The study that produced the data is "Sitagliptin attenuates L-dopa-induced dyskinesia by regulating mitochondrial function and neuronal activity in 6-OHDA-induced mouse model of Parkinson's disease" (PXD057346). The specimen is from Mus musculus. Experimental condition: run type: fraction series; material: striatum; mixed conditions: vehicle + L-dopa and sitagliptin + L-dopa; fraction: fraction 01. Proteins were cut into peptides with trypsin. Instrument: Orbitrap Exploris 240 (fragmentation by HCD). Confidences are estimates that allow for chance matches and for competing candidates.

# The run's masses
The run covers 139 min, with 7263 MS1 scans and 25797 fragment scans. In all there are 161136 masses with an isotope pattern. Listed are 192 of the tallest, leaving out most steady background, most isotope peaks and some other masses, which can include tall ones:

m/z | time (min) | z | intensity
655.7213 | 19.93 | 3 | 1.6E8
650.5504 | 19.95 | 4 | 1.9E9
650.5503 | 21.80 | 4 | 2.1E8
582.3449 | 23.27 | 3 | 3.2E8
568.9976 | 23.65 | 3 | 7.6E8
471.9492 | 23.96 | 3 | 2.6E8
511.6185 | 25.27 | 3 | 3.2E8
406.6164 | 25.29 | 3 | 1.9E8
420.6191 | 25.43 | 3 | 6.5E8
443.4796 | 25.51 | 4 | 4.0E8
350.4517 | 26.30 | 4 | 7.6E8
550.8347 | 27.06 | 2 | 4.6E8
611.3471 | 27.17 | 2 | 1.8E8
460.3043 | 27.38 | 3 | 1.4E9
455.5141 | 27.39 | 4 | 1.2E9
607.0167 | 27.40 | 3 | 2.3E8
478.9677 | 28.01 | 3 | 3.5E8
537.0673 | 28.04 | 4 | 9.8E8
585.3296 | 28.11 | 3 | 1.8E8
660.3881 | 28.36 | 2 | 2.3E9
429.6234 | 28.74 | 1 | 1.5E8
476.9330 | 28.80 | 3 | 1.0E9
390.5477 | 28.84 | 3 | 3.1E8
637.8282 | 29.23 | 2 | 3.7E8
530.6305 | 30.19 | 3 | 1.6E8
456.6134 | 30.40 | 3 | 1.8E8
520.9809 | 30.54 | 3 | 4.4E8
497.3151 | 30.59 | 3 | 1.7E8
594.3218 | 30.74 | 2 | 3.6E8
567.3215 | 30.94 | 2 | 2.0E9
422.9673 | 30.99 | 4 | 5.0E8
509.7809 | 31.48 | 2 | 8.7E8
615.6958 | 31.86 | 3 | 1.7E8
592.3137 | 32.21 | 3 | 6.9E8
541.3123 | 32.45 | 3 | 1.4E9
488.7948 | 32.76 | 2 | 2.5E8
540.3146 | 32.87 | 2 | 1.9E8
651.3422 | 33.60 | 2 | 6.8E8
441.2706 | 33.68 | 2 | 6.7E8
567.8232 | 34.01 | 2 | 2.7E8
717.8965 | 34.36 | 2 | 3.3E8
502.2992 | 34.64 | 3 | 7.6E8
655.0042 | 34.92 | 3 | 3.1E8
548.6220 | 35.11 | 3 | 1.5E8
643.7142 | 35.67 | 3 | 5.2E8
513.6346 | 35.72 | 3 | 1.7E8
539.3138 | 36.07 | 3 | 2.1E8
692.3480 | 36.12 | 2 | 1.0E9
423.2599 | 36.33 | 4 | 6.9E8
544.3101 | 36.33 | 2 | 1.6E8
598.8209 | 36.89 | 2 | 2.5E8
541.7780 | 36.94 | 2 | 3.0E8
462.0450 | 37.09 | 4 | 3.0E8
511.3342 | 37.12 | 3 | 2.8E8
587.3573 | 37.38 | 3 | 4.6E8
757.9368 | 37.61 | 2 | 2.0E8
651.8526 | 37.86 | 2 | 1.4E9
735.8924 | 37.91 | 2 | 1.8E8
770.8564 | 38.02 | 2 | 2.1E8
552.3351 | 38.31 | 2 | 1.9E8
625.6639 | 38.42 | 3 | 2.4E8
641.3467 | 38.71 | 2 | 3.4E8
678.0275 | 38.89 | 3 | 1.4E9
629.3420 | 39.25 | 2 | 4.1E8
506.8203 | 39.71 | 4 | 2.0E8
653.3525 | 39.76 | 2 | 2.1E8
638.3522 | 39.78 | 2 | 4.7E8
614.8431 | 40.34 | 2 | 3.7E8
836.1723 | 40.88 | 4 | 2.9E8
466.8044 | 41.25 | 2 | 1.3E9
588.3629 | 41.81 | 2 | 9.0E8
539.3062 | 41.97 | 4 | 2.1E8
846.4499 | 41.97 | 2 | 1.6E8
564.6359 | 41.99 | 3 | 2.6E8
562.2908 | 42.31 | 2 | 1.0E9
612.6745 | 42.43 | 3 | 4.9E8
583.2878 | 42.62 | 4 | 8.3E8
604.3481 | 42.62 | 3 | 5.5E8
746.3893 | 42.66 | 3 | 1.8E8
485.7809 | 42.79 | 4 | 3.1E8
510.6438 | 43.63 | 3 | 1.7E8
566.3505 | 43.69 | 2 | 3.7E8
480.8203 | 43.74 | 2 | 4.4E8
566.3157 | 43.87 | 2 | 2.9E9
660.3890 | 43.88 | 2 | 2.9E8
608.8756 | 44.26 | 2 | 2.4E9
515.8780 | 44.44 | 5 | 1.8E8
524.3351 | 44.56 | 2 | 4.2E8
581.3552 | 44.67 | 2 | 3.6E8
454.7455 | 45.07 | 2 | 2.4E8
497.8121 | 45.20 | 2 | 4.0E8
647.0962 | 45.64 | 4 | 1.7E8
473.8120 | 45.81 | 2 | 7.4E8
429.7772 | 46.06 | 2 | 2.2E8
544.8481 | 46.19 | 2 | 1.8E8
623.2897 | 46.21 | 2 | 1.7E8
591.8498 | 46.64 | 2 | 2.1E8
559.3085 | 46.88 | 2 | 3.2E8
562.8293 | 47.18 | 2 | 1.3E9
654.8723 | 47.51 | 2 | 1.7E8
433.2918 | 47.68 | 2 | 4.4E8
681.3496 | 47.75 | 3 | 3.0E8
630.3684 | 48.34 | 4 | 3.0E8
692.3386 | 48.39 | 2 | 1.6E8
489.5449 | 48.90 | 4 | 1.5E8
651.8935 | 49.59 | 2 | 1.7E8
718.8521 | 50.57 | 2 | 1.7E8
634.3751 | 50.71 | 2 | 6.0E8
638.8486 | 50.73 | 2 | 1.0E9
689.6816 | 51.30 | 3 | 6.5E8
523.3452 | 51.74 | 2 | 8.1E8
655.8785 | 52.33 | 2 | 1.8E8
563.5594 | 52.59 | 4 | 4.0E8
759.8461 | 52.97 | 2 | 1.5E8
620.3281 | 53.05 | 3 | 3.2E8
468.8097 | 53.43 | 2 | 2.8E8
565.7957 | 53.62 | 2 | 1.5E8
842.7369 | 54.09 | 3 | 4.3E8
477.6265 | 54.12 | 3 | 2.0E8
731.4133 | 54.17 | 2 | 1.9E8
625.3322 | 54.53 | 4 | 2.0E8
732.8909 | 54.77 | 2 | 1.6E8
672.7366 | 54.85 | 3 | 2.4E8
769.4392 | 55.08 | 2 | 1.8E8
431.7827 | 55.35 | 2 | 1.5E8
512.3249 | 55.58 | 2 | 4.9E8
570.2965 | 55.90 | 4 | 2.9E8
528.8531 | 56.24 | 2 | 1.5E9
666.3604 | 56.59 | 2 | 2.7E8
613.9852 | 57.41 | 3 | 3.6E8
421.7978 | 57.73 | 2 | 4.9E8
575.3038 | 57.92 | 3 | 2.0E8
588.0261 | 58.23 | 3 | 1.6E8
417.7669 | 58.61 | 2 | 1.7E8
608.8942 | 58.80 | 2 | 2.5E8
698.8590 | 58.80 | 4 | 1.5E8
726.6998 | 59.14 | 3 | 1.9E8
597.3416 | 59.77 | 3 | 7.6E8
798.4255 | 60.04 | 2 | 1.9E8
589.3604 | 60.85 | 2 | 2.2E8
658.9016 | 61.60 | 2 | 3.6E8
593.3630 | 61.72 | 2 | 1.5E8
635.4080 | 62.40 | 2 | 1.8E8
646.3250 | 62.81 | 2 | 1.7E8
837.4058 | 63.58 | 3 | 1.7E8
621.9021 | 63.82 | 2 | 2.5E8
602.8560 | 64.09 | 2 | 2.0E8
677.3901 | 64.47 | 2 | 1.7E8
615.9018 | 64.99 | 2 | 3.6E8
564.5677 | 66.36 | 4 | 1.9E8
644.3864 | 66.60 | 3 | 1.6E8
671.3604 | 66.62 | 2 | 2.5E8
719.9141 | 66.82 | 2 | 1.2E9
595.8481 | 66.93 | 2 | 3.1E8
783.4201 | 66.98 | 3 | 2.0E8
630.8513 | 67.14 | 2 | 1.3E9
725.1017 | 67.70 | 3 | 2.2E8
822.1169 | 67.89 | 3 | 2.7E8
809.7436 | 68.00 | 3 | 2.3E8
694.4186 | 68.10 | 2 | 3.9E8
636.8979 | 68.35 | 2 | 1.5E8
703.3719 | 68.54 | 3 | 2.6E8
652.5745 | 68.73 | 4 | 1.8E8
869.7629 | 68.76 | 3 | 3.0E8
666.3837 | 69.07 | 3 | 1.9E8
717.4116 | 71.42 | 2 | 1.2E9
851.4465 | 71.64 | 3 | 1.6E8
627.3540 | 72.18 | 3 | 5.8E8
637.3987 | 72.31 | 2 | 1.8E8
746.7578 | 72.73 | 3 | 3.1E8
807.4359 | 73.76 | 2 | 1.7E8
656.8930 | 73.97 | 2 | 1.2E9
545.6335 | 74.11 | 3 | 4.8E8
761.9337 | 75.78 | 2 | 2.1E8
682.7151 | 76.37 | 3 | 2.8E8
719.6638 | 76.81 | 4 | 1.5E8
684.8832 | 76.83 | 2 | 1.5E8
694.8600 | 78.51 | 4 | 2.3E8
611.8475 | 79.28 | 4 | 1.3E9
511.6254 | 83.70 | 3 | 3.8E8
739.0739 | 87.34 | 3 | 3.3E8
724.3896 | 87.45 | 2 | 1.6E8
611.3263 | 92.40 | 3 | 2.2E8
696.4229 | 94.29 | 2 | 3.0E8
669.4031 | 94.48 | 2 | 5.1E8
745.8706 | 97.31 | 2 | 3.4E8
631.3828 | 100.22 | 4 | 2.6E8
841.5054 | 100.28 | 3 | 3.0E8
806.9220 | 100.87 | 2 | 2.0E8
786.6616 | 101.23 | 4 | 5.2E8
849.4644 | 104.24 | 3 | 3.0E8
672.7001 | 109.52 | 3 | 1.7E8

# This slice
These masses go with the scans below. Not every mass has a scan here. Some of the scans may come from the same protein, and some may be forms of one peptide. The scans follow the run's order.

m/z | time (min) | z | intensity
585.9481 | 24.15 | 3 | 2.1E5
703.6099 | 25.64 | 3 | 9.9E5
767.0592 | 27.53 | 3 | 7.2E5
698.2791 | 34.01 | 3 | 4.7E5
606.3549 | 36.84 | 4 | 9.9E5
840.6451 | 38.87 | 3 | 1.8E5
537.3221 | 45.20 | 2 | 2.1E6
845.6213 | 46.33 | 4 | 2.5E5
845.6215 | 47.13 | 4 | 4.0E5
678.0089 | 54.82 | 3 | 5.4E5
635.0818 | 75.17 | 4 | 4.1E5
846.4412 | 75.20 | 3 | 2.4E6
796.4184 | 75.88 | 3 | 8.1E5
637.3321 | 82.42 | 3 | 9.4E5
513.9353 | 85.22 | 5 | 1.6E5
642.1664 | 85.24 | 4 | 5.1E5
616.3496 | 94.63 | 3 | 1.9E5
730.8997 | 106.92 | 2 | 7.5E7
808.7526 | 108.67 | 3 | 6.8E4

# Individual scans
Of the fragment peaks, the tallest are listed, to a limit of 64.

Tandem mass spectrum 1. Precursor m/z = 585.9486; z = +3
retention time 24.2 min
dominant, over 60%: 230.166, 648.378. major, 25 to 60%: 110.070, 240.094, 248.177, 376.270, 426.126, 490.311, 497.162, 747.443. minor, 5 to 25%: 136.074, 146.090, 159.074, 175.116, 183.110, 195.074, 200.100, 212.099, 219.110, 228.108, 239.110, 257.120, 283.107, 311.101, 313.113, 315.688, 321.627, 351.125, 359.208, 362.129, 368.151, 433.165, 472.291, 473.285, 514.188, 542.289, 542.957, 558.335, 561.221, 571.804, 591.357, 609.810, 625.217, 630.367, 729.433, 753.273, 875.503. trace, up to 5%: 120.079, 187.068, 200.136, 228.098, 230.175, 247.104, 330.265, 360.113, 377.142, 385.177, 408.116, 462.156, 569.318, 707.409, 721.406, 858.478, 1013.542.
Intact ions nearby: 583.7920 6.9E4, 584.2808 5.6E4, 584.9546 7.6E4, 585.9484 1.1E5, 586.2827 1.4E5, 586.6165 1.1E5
Best candidate: M[Oxidation]YDAQQQQVGTNK[TMT6plex] (confidence 99%)
From: Prolow-density lipoprotein receptor-related protein 1 (Lrp1, Q91ZX7)
What each peak is:
immonium Y: 136.07
GT internal: 159.07
DA internal: 187.07
AQ internal: 200.10
intact tag: 230.17
b2-CH4SO: 247.10
QQ internal: 257.12
a2: 283.11
b2: 311.10
y4-H2O++: 315.69
b3-CH4SO: 362.13
y1: 376.27
QQQ internal: 385.18
b3-H2O: 408.12
b3: 426.13
b4-CH4SO: 433.17
y2-NH3: 473.29
y2: 490.31
b4: 497.16
b5-CH4SO: 561.22
y3: 591.36
b5: 625.22
y4-H2O: 630.37
y4: 648.38
y5-H2O: 729.43
y5: 747.44
b6: 753.27
y6-NH3: 858.48
y6: 875.50

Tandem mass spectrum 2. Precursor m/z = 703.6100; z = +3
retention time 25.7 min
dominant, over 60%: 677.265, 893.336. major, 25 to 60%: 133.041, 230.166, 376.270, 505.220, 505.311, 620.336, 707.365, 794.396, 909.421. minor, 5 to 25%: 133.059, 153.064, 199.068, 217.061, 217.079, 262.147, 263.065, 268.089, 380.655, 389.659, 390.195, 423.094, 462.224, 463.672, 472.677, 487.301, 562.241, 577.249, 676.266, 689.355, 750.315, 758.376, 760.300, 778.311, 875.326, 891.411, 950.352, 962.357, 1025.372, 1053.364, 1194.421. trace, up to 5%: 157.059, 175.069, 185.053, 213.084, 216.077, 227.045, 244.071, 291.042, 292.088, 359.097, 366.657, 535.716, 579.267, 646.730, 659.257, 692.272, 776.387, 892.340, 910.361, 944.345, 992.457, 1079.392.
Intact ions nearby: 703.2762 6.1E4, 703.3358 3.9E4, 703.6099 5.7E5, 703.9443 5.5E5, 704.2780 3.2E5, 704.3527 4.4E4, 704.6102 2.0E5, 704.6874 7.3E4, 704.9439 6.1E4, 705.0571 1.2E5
Best candidate: [TMT6plex]-C[Carbamidomethyl]DGDTDC[Carbamidomethyl]M[Oxidation]DSSDEK[TMT6plex] (confidence 99%)
From: Prolow-density lipoprotein receptor-related protein 1 (Lrp1, Q91ZX7)
What each peak is:
immonium C(cam): 133.04
SS-H2O internal: 157.06
SS internal: 175.07
DT-H2O internal: 199.07
DT internal: 217.08
intact tag: 230.17
M[Oxidation]D internal: 263.07
y1: 376.27
b1: 390.20
DC[Carbamidomethyl]M[Oxidation] internal: 423.09
y2-H2O: 487.30
b2: 505.22
y2: 505.31
b3: 562.24
y3: 620.34
b4-H2O: 659.26
b4: 677.27
y4-H2O: 689.36
y4: 707.37
a5: 750.32
b5-H2O: 760.30
y5-H2O: 776.39
b5: 778.31
y5: 794.40
b6-H2O: 875.33
y6-H2O: 891.41
b6: 893.34
y6: 909.42
y7-CH4SO: 992.46
a7: 1025.37
b7: 1053.36

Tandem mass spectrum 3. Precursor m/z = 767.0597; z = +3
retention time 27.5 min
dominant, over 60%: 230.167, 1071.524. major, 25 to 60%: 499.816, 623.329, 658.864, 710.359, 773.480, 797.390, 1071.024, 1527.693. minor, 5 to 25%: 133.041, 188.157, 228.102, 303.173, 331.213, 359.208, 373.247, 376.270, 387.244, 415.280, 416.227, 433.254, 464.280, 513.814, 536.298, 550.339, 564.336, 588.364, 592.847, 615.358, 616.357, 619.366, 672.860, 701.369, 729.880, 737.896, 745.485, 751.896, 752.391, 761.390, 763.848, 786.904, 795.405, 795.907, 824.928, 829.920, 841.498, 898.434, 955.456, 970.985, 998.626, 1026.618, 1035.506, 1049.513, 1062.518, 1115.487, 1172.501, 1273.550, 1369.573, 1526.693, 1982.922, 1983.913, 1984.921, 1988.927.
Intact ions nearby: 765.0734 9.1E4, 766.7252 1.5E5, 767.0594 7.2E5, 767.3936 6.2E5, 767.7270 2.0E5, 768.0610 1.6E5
Best candidate: [TMT6plex]-EGK[TMT6plex]PGVTGC[Carbamidomethyl]GTSSSC[Carbamidomethyl]K[TMT6plex] (confidence 99%)
From: Isoform 4 of LisH domain-containing protein ARMC9 (Armc9, Q9D2I5-4) (or a close relative)
What each peak is:
immonium C(cam): 133.04
intact tag: 230.17
a1: 331.21
b1: 359.21
y1: 376.27
b3++: 387.24
GK[TMT6plex] internal: 415.28
b2: 416.23
b5++: 464.28
b6++: 513.81
y2: 536.30
b7++: 564.34
b8++: 592.85
y3: 623.33
b9++: 672.86
b10++: 701.37
y4: 710.36
a3: 745.49
b11++: 751.90
p-NH3+++: 761.39
y13++: 763.85
b3: 773.48
b12++: 795.41
b12++ iso1: 795.91
y5: 797.39
b13-H2O++: 829.92
y6: 898.43
y7: 955.46
y15++: 970.99
a6: 998.63
b6: 1026.62
y8: 1115.49
y9: 1172.50
y10: 1273.55
y13: 1526.69
y13 iso1: 1527.69

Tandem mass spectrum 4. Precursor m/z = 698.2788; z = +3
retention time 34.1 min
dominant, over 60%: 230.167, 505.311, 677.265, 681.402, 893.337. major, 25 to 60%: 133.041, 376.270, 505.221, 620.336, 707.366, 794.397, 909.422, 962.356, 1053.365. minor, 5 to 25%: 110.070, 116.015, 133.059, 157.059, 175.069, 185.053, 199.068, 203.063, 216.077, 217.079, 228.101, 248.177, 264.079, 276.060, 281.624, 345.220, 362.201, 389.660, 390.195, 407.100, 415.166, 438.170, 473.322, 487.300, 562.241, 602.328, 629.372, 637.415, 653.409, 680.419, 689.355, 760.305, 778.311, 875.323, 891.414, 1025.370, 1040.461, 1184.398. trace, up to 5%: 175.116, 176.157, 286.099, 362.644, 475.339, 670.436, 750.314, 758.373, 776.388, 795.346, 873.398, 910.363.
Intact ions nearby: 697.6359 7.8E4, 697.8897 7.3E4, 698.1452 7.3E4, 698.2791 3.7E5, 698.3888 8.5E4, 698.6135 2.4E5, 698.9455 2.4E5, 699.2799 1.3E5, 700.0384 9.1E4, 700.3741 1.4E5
Relative to scan 2, the neutral mass is about 15.99 Da lighter. Shared peaks include that scan's b6, b7, y1, y2, y3, y4, y5 and y6.
Best candidate: [TMT6plex]-C[Carbamidomethyl]DGDTDC[Carbamidomethyl]MDSSDEK[TMT6plex] (confidence 99%)
From: Prolow-density lipoprotein receptor-related protein 1 (Lrp1, Q91ZX7)
What each peak is:
immonium C(cam): 133.04
SS-H2O internal: 157.06
SS internal: 175.07
DS-H2O internal: 185.05
DT-H2O internal: 199.07
DS internal: 203.06
DT internal: 217.08
intact tag: 230.17
DC[Carbamidomethyl] internal: 276.06
a1: 362.20
y1: 376.27
b1: 390.20
DC[Carbamidomethyl]M internal: 407.10
y2-H2O: 487.30
b2: 505.22
y2: 505.31
b3: 562.24
y3-H2O: 602.33
y3: 620.34
b4: 677.27
y4-H2O: 689.36
y4: 707.37
a5: 750.31
b5-H2O: 760.31
y5-H2O: 776.39
b5: 778.31
y5: 794.40
b6-H2O: 875.32
y6-H2O: 891.41
b6: 893.34
y6: 909.42
a7: 1025.37
y7: 1040.46
b7: 1053.37
b8: 1184.40

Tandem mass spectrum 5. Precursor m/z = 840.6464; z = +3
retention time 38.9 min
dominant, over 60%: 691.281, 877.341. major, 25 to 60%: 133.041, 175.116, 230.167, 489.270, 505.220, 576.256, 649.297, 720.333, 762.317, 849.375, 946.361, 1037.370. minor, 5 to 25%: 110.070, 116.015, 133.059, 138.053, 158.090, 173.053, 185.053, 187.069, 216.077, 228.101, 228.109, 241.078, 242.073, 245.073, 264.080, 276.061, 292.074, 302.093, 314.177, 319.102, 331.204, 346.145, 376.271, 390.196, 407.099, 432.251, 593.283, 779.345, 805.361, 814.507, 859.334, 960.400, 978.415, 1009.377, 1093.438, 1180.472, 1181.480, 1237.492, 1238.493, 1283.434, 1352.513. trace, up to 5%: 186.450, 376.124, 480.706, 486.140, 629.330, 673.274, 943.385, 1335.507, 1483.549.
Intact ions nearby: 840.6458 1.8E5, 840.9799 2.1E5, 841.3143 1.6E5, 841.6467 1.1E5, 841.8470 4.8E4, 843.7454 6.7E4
Best candidate: [TMT6plex]-C[Carbamidomethyl]DADADC[Carbamidomethyl]MDGSDEEAC[Carbamidomethyl]GTGVR (confidence 99%)
From: Prolow-density lipoprotein receptor-related protein 1 (Lrp1, Q91ZX7)
What each peak is:
immonium C(cam): 133.04
y1-NH3: 158.09
DG internal: 173.05
y1: 175.12
DA internal: 187.07
intact tag: 230.17
DE internal: 245.07
C[Carbamidomethyl]M-CO internal: 264.08
DC[Carbamidomethyl] internal: 276.06
C[Carbamidomethyl]M internal: 292.07
DAD internal: 302.09
y3-NH3: 314.18
C[Carbamidomethyl]GT internal: 319.10
y3: 331.20
C[Carbamidomethyl]GTG internal: 376.12
b1: 390.20
DC[Carbamidomethyl]M internal: 407.10
y4: 432.25
y9-H2O++: 480.71
y5: 489.27
b2: 505.22
b3: 576.26
y6: 649.30
b4-H2O: 673.27
b4: 691.28
y7: 720.33
b5: 762.32
y8: 849.38
b6-H2O: 859.33
b6: 877.34
y9-H2O: 960.40
y9: 978.42
a7: 1009.38
b7: 1037.37
y10: 1093.44
y11: 1180.47
y12: 1237.49
y12 iso1: 1238.49
b9: 1283.43
y13: 1352.51
y14: 1483.55

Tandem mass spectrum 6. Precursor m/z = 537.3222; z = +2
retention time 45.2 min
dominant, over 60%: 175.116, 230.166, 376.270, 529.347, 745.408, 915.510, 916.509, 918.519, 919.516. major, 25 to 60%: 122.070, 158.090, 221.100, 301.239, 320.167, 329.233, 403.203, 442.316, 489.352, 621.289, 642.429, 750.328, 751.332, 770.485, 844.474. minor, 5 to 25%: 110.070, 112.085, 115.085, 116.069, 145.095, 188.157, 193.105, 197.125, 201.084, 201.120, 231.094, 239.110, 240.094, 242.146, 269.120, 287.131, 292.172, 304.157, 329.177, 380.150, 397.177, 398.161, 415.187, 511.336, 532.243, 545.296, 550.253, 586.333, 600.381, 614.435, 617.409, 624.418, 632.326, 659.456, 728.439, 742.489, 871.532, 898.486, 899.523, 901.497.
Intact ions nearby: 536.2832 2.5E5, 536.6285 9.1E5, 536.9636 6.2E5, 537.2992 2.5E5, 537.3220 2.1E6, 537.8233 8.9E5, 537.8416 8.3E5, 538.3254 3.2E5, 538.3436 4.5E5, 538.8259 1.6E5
Best candidate: [TMT6plex]-VLSLQER (confidence 99%)
From: Thyroid hormone receptor interactor 11 (Trip11, B2RY51)
What each peak is:
immonium R-NH3: 112.09
y1-NH3: 158.09
y1: 175.12
intact tag: 230.17
y2-NH3: 287.13
a1: 301.24
y2: 304.16
SLQ internal: 329.18
b1: 329.23
y3-NH3: 415.19
b2: 442.32
b3-H2O: 511.34
b3: 529.35
y4: 545.30
a4: 614.44
b4-H2O: 624.42
y5: 632.33
b4: 642.43
a5: 742.49
y6: 745.41
b5: 770.49
a6: 871.53
b6: 899.52

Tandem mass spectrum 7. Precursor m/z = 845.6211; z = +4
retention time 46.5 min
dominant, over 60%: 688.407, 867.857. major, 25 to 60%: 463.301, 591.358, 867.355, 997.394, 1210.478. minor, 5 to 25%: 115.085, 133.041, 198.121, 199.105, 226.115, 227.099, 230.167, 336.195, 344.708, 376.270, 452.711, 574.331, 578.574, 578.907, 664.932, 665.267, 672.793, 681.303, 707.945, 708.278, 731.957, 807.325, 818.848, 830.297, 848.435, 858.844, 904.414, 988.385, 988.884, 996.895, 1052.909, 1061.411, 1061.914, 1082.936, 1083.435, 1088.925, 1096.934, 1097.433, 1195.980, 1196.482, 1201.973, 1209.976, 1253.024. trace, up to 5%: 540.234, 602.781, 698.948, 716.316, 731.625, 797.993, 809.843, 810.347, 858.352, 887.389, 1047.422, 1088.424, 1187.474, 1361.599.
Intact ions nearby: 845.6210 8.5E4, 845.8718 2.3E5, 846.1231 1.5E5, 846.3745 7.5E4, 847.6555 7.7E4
Best candidate: [TMT6plex]-GWRC[Carbamidomethyl]DGERDC[Carbamidomethyl]PDGSDEAPEIC[Carbamidomethyl]PQSK[TMT6plex] (confidence 99%)
From: Prolow-density lipoprotein receptor-related protein 1 (Lrp1, Q91ZX7)
What each peak is:
immonium C(cam): 133.04
PQ-CO internal: 198.12
PE-CO internal: 199.11
PQ internal: 226.12
PE internal: 227.10
intact tag: 230.17
y4-NH3++: 336.20
y4++: 344.71
y1: 376.27
b5++: 452.71
y2: 463.30
b11+++: 540.23
y3-NH3: 574.33
b12+++: 578.57
b12+++ iso1: 578.91
y3: 591.36
b15+++: 664.93
b15+++ iso1: 665.27
b9-NH3++: 672.79
b9++: 681.30
y4: 688.41
b16+++: 707.95
b16+++ iso1: 708.28
b17+++: 731.63
b11++: 809.84
b11++ iso1: 810.35
y5: 848.44
b12-H2O++: 858.35
b12-NH3++: 858.84
b12++: 867.36
b12++ iso1: 867.86
b5-NH3: 887.39
b5: 904.41
b15-NH3++: 988.39
b15-NH3++ iso1: 988.88
b15++: 996.90
b15++ iso1: 997.39
b16-NH3++: 1052.91
b16++: 1061.41
b16++ iso1: 1061.91
b17-NH3++: 1088.42
b17-NH3++ iso1: 1088.93
b17++: 1096.93
b17++ iso1: 1097.43
b19++: 1209.98
b19++ iso1: 1210.48
b9: 1361.60

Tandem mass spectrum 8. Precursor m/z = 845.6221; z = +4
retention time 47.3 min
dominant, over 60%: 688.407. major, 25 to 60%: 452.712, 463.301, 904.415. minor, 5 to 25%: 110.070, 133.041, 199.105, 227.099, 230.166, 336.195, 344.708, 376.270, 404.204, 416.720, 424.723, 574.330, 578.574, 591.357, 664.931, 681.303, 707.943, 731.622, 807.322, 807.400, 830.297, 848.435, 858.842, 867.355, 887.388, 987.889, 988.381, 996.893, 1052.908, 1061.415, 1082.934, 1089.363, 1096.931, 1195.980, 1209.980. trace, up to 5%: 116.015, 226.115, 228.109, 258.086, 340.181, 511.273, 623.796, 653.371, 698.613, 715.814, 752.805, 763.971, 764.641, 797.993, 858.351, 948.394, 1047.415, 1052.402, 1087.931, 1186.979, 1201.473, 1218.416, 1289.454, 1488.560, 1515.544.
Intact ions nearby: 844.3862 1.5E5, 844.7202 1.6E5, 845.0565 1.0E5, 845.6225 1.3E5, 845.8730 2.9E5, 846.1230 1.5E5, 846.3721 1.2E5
Same precursor as scan 7. Recurring here: that scan's b17+++, b19++, y1, y2, y3, y4, y4++ and y5.
Best candidate: [TMT6plex]-GWRC[Carbamidomethyl]DGERDC[Carbamidomethyl]PDGSDEAPEIC[Carbamidomethyl]PQSK[TMT6plex] (confidence 99%)
From: Prolow-density lipoprotein receptor-related protein 1 (Lrp1, Q91ZX7)
What each peak is:
immonium C(cam): 133.04
PE-CO internal: 199.11
PQ internal: 226.12
PE internal: 227.10
intact tag: 230.17
C[Carbamidomethyl]P internal: 258.09
y4-NH3++: 336.20
PEI internal: 340.18
y4++: 344.71
y1: 376.27
y5++: 424.72
b5++: 452.71
y2: 463.30
y3-NH3: 574.33
b12+++: 578.57
y3: 591.36
b8++: 623.80
b15+++: 664.93
b9++: 681.30
y4: 688.41
b16+++: 707.94
b17+++: 731.62
b10-NH3++: 752.81
b18+++: 763.97
y5: 848.44
b12-H2O++: 858.35
b12-NH3++: 858.84
b12++: 867.36
b5-NH3: 887.39
b5: 904.42
b15-H2O++: 987.89
b15-NH3++: 988.38
b15++: 996.89
b16-H2O++: 1052.40
b16-NH3++: 1052.91
b16++: 1061.42
b17-H2O++: 1087.93
b17++: 1096.93
b19-NH3++: 1201.47
b19++: 1209.98

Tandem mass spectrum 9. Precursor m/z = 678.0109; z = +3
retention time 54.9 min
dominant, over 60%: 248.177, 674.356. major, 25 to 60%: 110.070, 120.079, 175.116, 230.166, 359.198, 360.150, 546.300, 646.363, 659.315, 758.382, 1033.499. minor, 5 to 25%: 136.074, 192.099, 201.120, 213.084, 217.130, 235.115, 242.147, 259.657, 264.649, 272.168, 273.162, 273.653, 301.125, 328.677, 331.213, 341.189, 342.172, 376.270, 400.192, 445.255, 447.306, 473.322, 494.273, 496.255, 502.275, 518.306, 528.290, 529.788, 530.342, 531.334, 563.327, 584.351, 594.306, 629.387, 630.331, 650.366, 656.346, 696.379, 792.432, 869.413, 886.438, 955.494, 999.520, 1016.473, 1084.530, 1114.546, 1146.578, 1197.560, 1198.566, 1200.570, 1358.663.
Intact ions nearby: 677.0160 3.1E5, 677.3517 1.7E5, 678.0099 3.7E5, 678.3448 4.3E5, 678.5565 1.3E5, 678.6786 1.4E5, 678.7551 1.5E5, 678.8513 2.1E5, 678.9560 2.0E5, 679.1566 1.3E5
Best candidate: [TMT6plex]-TNTQPFDLQVYHPSR (confidence 99%)
From: Prolow-density lipoprotein receptor-related protein 1 (Lrp1, Q91ZX7)
What each peak is:
immonium H: 110.07
immonium F: 120.08
immonium Y: 136.07
y1: 175.12
intact tag: 230.17
HP internal: 235.12
LQ internal: 242.15
YH internal: 301.13
b1: 331.21
y3-H2O: 341.19
y3-NH3: 342.17
y3: 359.20
PFD internal: 360.15
VYH internal: 400.19
b2: 445.26
y4: 496.26
a3: 518.31
b3-H2O: 528.29
b3: 546.30
a4: 646.36
b4-H2O: 656.35
y5: 659.32
b4: 674.36
y6: 758.38
y7-NH3: 869.41
y7: 886.44
y8: 999.52
b7-NH3: 1016.47
b7: 1033.50
y9: 1114.55
b8: 1146.58
y11: 1358.66

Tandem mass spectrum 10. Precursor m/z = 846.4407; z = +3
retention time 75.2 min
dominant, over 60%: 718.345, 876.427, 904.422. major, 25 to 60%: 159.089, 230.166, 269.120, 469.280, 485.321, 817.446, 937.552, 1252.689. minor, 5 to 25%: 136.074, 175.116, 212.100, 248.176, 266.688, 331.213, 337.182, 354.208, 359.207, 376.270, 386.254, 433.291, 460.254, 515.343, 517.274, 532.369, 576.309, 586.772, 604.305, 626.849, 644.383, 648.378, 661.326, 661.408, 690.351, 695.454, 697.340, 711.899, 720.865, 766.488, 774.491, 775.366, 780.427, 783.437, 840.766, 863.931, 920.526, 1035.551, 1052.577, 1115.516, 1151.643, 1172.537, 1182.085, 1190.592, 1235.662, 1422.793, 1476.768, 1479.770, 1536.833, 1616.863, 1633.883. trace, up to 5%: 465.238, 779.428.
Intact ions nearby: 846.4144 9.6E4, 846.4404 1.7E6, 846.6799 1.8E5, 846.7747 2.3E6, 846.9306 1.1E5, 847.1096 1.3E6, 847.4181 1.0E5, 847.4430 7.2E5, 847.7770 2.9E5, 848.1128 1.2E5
Best candidate: [TMT6plex]-ETGSGGWPNGLTVDYLEK[TMT6plex]R (confidence 99%)
From: Prolow-density lipoprotein receptor-related protein 1 (Lrp1, Q91ZX7)
What each peak is:
immonium Y: 136.07
immonium W: 159.09
y1: 175.12
PN internal: 212.10
intact tag: 230.17
y2++: 266.69
PNG internal: 269.12
b1: 359.21
b2: 460.25
y5++: 469.28
y2-NH3: 515.34
b3: 517.27
y2: 532.37
a4: 576.31
b4: 604.31
y8++: 626.85
y3-NH3: 644.38
b5: 661.33
y3: 661.41
a6: 690.35
y10++: 711.90
b6: 718.35
y4: 774.49
y12++: 817.45
p-NH3+++: 840.77
a7: 876.43
b7: 904.42
y5-NH3: 920.53
y5: 937.55
y6-NH3: 1035.55
y6: 1052.58
b9: 1115.52
y7: 1151.64
b10: 1172.54
y8-NH3: 1235.66
y8: 1252.69
y10: 1422.79
y11: 1536.83
y12-NH3: 1616.86
y12: 1633.88

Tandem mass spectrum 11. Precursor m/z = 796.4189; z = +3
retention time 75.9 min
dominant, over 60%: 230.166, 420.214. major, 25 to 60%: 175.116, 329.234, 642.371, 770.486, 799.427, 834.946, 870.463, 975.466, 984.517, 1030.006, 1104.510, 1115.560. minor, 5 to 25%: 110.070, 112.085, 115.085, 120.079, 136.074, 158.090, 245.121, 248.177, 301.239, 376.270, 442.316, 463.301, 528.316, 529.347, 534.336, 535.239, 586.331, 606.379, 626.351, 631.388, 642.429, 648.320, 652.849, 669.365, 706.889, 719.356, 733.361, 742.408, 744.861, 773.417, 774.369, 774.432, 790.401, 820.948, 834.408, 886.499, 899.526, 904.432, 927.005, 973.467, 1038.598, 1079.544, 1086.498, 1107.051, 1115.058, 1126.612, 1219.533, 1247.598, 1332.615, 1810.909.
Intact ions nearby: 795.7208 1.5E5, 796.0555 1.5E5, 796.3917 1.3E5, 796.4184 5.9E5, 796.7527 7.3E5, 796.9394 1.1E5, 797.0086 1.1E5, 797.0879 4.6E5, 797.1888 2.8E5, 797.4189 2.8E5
Relative to scan 6, the neutral mass is about 1313.61 Da heavier. The peaks in common include that scan's b1, b2, b3, b4, b5, b6 and y1.
Best candidate: [TMT6plex]-VLSLQERLDEANAALDSASR (confidence 99%)
From: Thyroid hormone receptor interactor 11 (Trip11, B2RY51)
What each peak is:
immonium R-NH3: 112.09
y1-NH3: 158.09
y1: 175.12
intact tag: 230.17
y2-NH3: 245.12
a1: 301.24
b1: 329.23
y4: 420.21
b2: 442.32
b7++: 528.32
b3: 529.35
y5: 535.24
b9++: 642.37
b4: 642.43
y6: 648.32
b10++: 706.89
y7: 719.36
b11++: 742.41
y14++: 744.86
b5: 770.49
b12++: 799.43
b13++: 834.95
b14++: 870.46
b6: 899.53
y9: 904.43
b15++: 927.01
y18++: 973.47
y10: 975.47
b16++: 984.52
y19++: 1030.01
b7-NH3: 1038.60
y11-H2O: 1086.50
y11: 1104.51
y12: 1219.53
y13: 1332.62

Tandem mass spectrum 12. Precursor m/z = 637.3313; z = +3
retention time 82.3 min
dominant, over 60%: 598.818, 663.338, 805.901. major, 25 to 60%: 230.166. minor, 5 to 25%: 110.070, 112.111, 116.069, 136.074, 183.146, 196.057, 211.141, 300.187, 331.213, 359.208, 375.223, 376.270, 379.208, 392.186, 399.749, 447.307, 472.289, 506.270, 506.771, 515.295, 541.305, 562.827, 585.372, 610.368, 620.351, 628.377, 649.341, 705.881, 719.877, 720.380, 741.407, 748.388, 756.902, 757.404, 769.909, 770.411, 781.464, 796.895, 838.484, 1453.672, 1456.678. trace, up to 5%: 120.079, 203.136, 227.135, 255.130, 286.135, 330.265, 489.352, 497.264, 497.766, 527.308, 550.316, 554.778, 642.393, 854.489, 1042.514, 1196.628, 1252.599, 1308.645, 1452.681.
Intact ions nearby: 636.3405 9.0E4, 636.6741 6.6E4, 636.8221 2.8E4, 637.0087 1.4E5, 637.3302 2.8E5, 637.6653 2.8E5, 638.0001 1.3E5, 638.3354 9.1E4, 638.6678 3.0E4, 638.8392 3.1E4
Best candidate: [TMT6plex]-ELLGRGPEDEIGDPLA (confidence 99%)
From: Prolow-density lipoprotein receptor-related protein 1 (Lrp1, Q91ZX7)
What each peak is:
PL-CO internal: 183.15
y2: 203.14
PL internal: 211.14
intact tag: 230.17
IGD internal: 286.14
y3: 300.19
a1: 331.21
b1: 359.21
b5++: 399.75
b2: 472.29
b8++: 541.31
b3: 585.37
b9++: 598.82
b4: 642.39
b10++: 663.34
b11++: 719.88
b11++ iso1: 720.38
b12++: 748.39
b5-NH3: 781.46
b13-H2O++: 796.90
b13++: 805.90
b6-NH3: 838.48
b9: 1196.63
b10-NH3: 1308.65

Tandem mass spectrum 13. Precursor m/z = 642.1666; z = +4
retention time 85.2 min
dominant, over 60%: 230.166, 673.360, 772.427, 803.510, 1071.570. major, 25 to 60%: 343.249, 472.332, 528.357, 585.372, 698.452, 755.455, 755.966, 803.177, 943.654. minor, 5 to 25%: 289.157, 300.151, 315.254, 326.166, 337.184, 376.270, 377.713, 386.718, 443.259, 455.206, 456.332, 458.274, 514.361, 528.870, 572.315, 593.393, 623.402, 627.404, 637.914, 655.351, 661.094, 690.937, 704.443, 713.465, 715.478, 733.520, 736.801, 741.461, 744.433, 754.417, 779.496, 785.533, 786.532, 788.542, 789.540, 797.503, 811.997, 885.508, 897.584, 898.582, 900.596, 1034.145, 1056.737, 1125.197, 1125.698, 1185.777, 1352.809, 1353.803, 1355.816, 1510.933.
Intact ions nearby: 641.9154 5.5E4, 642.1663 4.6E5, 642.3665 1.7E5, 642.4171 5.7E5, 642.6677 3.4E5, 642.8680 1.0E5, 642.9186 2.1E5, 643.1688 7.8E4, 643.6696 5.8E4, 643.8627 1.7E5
Best candidate: [TMT6plex]-LLEIK[TMT6plex]PEVELPLK[TMT6plex]K[TMT6plex] (confidence 99%)
From: Zinc finger protein DPF3 (Dpf3, P58269)
What each peak is:
intact tag: 230.17
a1: 315.25
PEV internal: 326.17
b1: 343.25
y1: 376.27
PEVE internal: 455.21
b2: 456.33
y4++: 472.33
b5++: 528.36
y5++: 528.87
b3: 585.37
y6++: 593.39
y10+++: 623.40
p-NH3++++: 637.91
y11+++: 661.09
b8++: 690.94
b4: 698.45
LEIK[TMT6plex] internal: 713.47
y2: 733.52
b9++: 755.46
y9++: 755.97
b10++: 812.00
y4: 943.65
y5: 1056.74
y6: 1185.78
y9: 1510.93

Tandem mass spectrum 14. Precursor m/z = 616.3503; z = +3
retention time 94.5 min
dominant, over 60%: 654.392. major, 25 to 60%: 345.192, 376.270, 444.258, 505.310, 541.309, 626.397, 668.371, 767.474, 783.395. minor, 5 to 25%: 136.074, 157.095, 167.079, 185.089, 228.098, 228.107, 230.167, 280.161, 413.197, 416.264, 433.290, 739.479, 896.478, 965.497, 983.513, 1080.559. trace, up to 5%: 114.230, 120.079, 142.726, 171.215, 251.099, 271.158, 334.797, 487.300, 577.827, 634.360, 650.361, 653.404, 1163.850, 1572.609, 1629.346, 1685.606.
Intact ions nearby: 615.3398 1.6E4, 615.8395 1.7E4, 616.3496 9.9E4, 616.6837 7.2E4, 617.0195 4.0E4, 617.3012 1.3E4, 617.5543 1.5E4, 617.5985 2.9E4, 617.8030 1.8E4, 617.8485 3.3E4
Best candidate: [TMT6plex]-DVPLLPSLDYEK[TMT6plex] (confidence 99%)
From: Isoform 4 of LisH domain-containing protein ARMC9 (Armc9, Q9D2I5-4) (or a close relative)
What each peak is:
immonium Y: 136.07
PS-CO internal: 157.10
PS-H2O internal: 167.08
PS internal: 185.09
intact tag: 230.17
b1: 345.19
y1: 376.27
PSLD internal: 413.20
a2: 416.26
b2: 444.26
y2-H2O: 487.30
y2: 505.31
b3: 541.31
a4: 626.40
y3-H2O: 650.36
b4: 654.39
y3: 668.37
a5: 739.48
b5: 767.47
y4: 783.40
y5: 896.48
y6-H2O: 965.50
y6: 983.51
y7: 1080.56

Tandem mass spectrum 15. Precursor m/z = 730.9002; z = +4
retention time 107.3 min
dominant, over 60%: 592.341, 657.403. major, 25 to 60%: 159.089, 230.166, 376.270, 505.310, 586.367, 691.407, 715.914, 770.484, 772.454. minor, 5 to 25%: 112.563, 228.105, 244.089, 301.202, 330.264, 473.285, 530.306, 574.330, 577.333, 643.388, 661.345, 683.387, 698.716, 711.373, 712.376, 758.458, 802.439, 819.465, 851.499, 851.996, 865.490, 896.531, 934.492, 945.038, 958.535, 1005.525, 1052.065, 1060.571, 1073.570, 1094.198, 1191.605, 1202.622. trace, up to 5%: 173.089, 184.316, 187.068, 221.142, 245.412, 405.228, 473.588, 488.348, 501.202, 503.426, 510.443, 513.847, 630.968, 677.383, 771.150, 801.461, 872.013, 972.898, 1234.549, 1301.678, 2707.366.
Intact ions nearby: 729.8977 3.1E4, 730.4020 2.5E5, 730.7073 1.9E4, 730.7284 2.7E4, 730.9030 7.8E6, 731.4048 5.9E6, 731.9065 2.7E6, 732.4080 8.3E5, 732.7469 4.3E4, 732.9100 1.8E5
Best candidate: [TMT6plex]-ATALAIMGDK[TMT6plex]LWWADQVSEK[TMT6plex] (confidence 99%)
From: Prolow-density lipoprotein receptor-related protein 1 (Lrp1, Q91ZX7)
What each peak is:
immonium W: 159.09
TA internal: 173.09
AD internal: 187.07
intact tag: 230.17
DQ internal: 244.09
b1: 301.20
y1: 376.27
b3: 473.29
WADQ internal: 501.20
y2: 505.31
GDK[TMT6plex] internal: 530.31
y3-H2O: 574.33
b4: 586.37
y3: 592.34
GDK[TMT6plex]L internal: 643.39
b5: 657.40
MGDK[TMT6plex] internal: 661.35
y4: 691.41
b10++: 715.91
b6: 770.48
b11++: 772.45
y5-H2O: 801.46
y5-NH3: 802.44
y5: 819.47
b12++: 865.49
y6: 934.49
b13++: 958.54
y7: 1005.53
b9: 1073.57
y8: 1191.61
y19-H2O++: 1301.68

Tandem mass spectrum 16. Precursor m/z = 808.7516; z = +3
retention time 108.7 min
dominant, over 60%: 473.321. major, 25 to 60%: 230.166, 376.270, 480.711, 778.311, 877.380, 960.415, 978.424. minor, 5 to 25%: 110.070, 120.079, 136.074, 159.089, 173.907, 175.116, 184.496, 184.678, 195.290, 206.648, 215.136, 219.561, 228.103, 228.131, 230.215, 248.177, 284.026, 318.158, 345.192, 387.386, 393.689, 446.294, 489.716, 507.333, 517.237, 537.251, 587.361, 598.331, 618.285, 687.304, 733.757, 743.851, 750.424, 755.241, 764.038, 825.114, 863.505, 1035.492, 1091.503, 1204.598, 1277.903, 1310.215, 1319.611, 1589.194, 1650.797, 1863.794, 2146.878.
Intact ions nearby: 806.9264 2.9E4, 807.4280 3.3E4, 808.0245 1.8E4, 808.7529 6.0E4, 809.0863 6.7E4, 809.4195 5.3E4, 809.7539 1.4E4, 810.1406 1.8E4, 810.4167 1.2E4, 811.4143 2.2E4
Best candidate: [TMT6plex]-N[Deamidated]GDTC[Carbamidomethyl]VTLLDLELYNPK[TMT6plex] (confidence 99%)
From: Prolow-density lipoprotein receptor-related protein 1 (Lrp1, Q91ZX7)
What each peak is:
immonium Y: 136.07
TL internal: 215.14
intact tag: 230.17
b1: 345.19
y1: 376.27
y2: 473.32
b3: 517.24
y3: 587.36
b4: 618.29
y4: 750.42
b5: 778.31
y5: 863.51
b6: 877.38
b7-H2O: 960.42
b7: 978.42
b8: 1091.50
b9: 1204.60
b10: 1319.61

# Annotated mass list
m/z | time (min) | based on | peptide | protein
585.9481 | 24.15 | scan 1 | M[Oxidation]YDAQQQQVGTNK[TMT6plex] | Lrp1
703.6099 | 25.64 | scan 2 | [TMT6plex]-C[Carbamidomethyl]DGDTDC[Carbamidomethyl]M[Oxidation]DSSDEK[TMT6plex] | Lrp1
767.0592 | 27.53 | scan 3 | [TMT6plex]-EGK[TMT6plex]PGVTGC[Carbamidomethyl]GTSSSC[Carbamidomethyl]K[TMT6plex] | Armc9 (or a close relative)
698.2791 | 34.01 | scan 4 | [TMT6plex]-C[Carbamidomethyl]DGDTDC[Carbamidomethyl]MDSSDEK[TMT6plex] | Lrp1
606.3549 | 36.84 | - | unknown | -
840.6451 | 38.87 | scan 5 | [TMT6plex]-C[Carbamidomethyl]DADADC[Carbamidomethyl]MDGSDEEAC[Carbamidomethyl]GTGVR | Lrp1
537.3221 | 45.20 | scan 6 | [TMT6plex]-VLSLQER | Trip11
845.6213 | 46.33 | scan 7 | [TMT6plex]-GWRC[Carbamidomethyl]DGERDC[Carbamidomethyl]PDGSDEAPEIC[Carbamidomethyl]PQSK[TMT6plex] | Lrp1
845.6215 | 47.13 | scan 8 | [TMT6plex]-GWRC[Carbamidomethyl]DGERDC[Carbamidomethyl]PDGSDEAPEIC[Carbamidomethyl]PQSK[TMT6plex] | Lrp1
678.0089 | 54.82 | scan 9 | [TMT6plex]-TNTQPFDLQVYHPSR | Lrp1
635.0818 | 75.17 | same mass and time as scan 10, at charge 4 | [TMT6plex]-ETGSGGWPNGLTVDYLEK[TMT6plex]R | Lrp1
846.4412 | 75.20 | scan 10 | [TMT6plex]-ETGSGGWPNGLTVDYLEK[TMT6plex]R | Lrp1
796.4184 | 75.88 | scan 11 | [TMT6plex]-VLSLQERLDEANAALDSASR | Trip11
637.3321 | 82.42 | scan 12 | [TMT6plex]-ELLGRGPEDEIGDPLA | Lrp1
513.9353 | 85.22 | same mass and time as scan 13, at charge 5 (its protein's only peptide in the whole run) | [TMT6plex]-LLEIK[TMT6plex]PEVELPLK[TMT6plex]K[TMT6plex] | Dpf3 (rests on one peptide)
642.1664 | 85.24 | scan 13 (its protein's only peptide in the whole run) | [TMT6plex]-LLEIK[TMT6plex]PEVELPLK[TMT6plex]K[TMT6plex] | Dpf3 (rests on one peptide)
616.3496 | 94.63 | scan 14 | [TMT6plex]-DVPLLPSLDYEK[TMT6plex] | Armc9 (or a close relative)
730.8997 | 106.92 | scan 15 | [TMT6plex]-ATALAIMGDK[TMT6plex]LWWADQVSEK[TMT6plex] | Lrp1
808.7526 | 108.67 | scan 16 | [TMT6plex]-N[Deamidated]GDTC[Carbamidomethyl]VTLLDLELYNPK[TMT6plex] | Lrp1

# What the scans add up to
- Scans 1, 2, 4, 5, 7, 8, 9, 10, 12, 15 and 16: 9 peptides of Prolow-density lipoprotein receptor-related protein 1 (Lrp1, Q91ZX7). These scans cover residues 45-69, 311-327, 795-807, 1083-1096, 1430-1448, 1519-1533, 1790-1809, 3633-3653 and 4530-4545 of its 4545 residues.
- Scans 3 and 14: 2 peptides of Isoform 4 of LisH domain-containing protein ARMC9 (Armc9, Q9D2I5-4). These scans cover residues 310-321 and 698-713 of its 731 residues. Each could also come from a close relative.
- Scans 6 and 11: 2 peptides of Thyroid hormone receptor interactor 11 (Trip11, B2RY51). These scans cover residues 1713-1732 of its 1976 residues.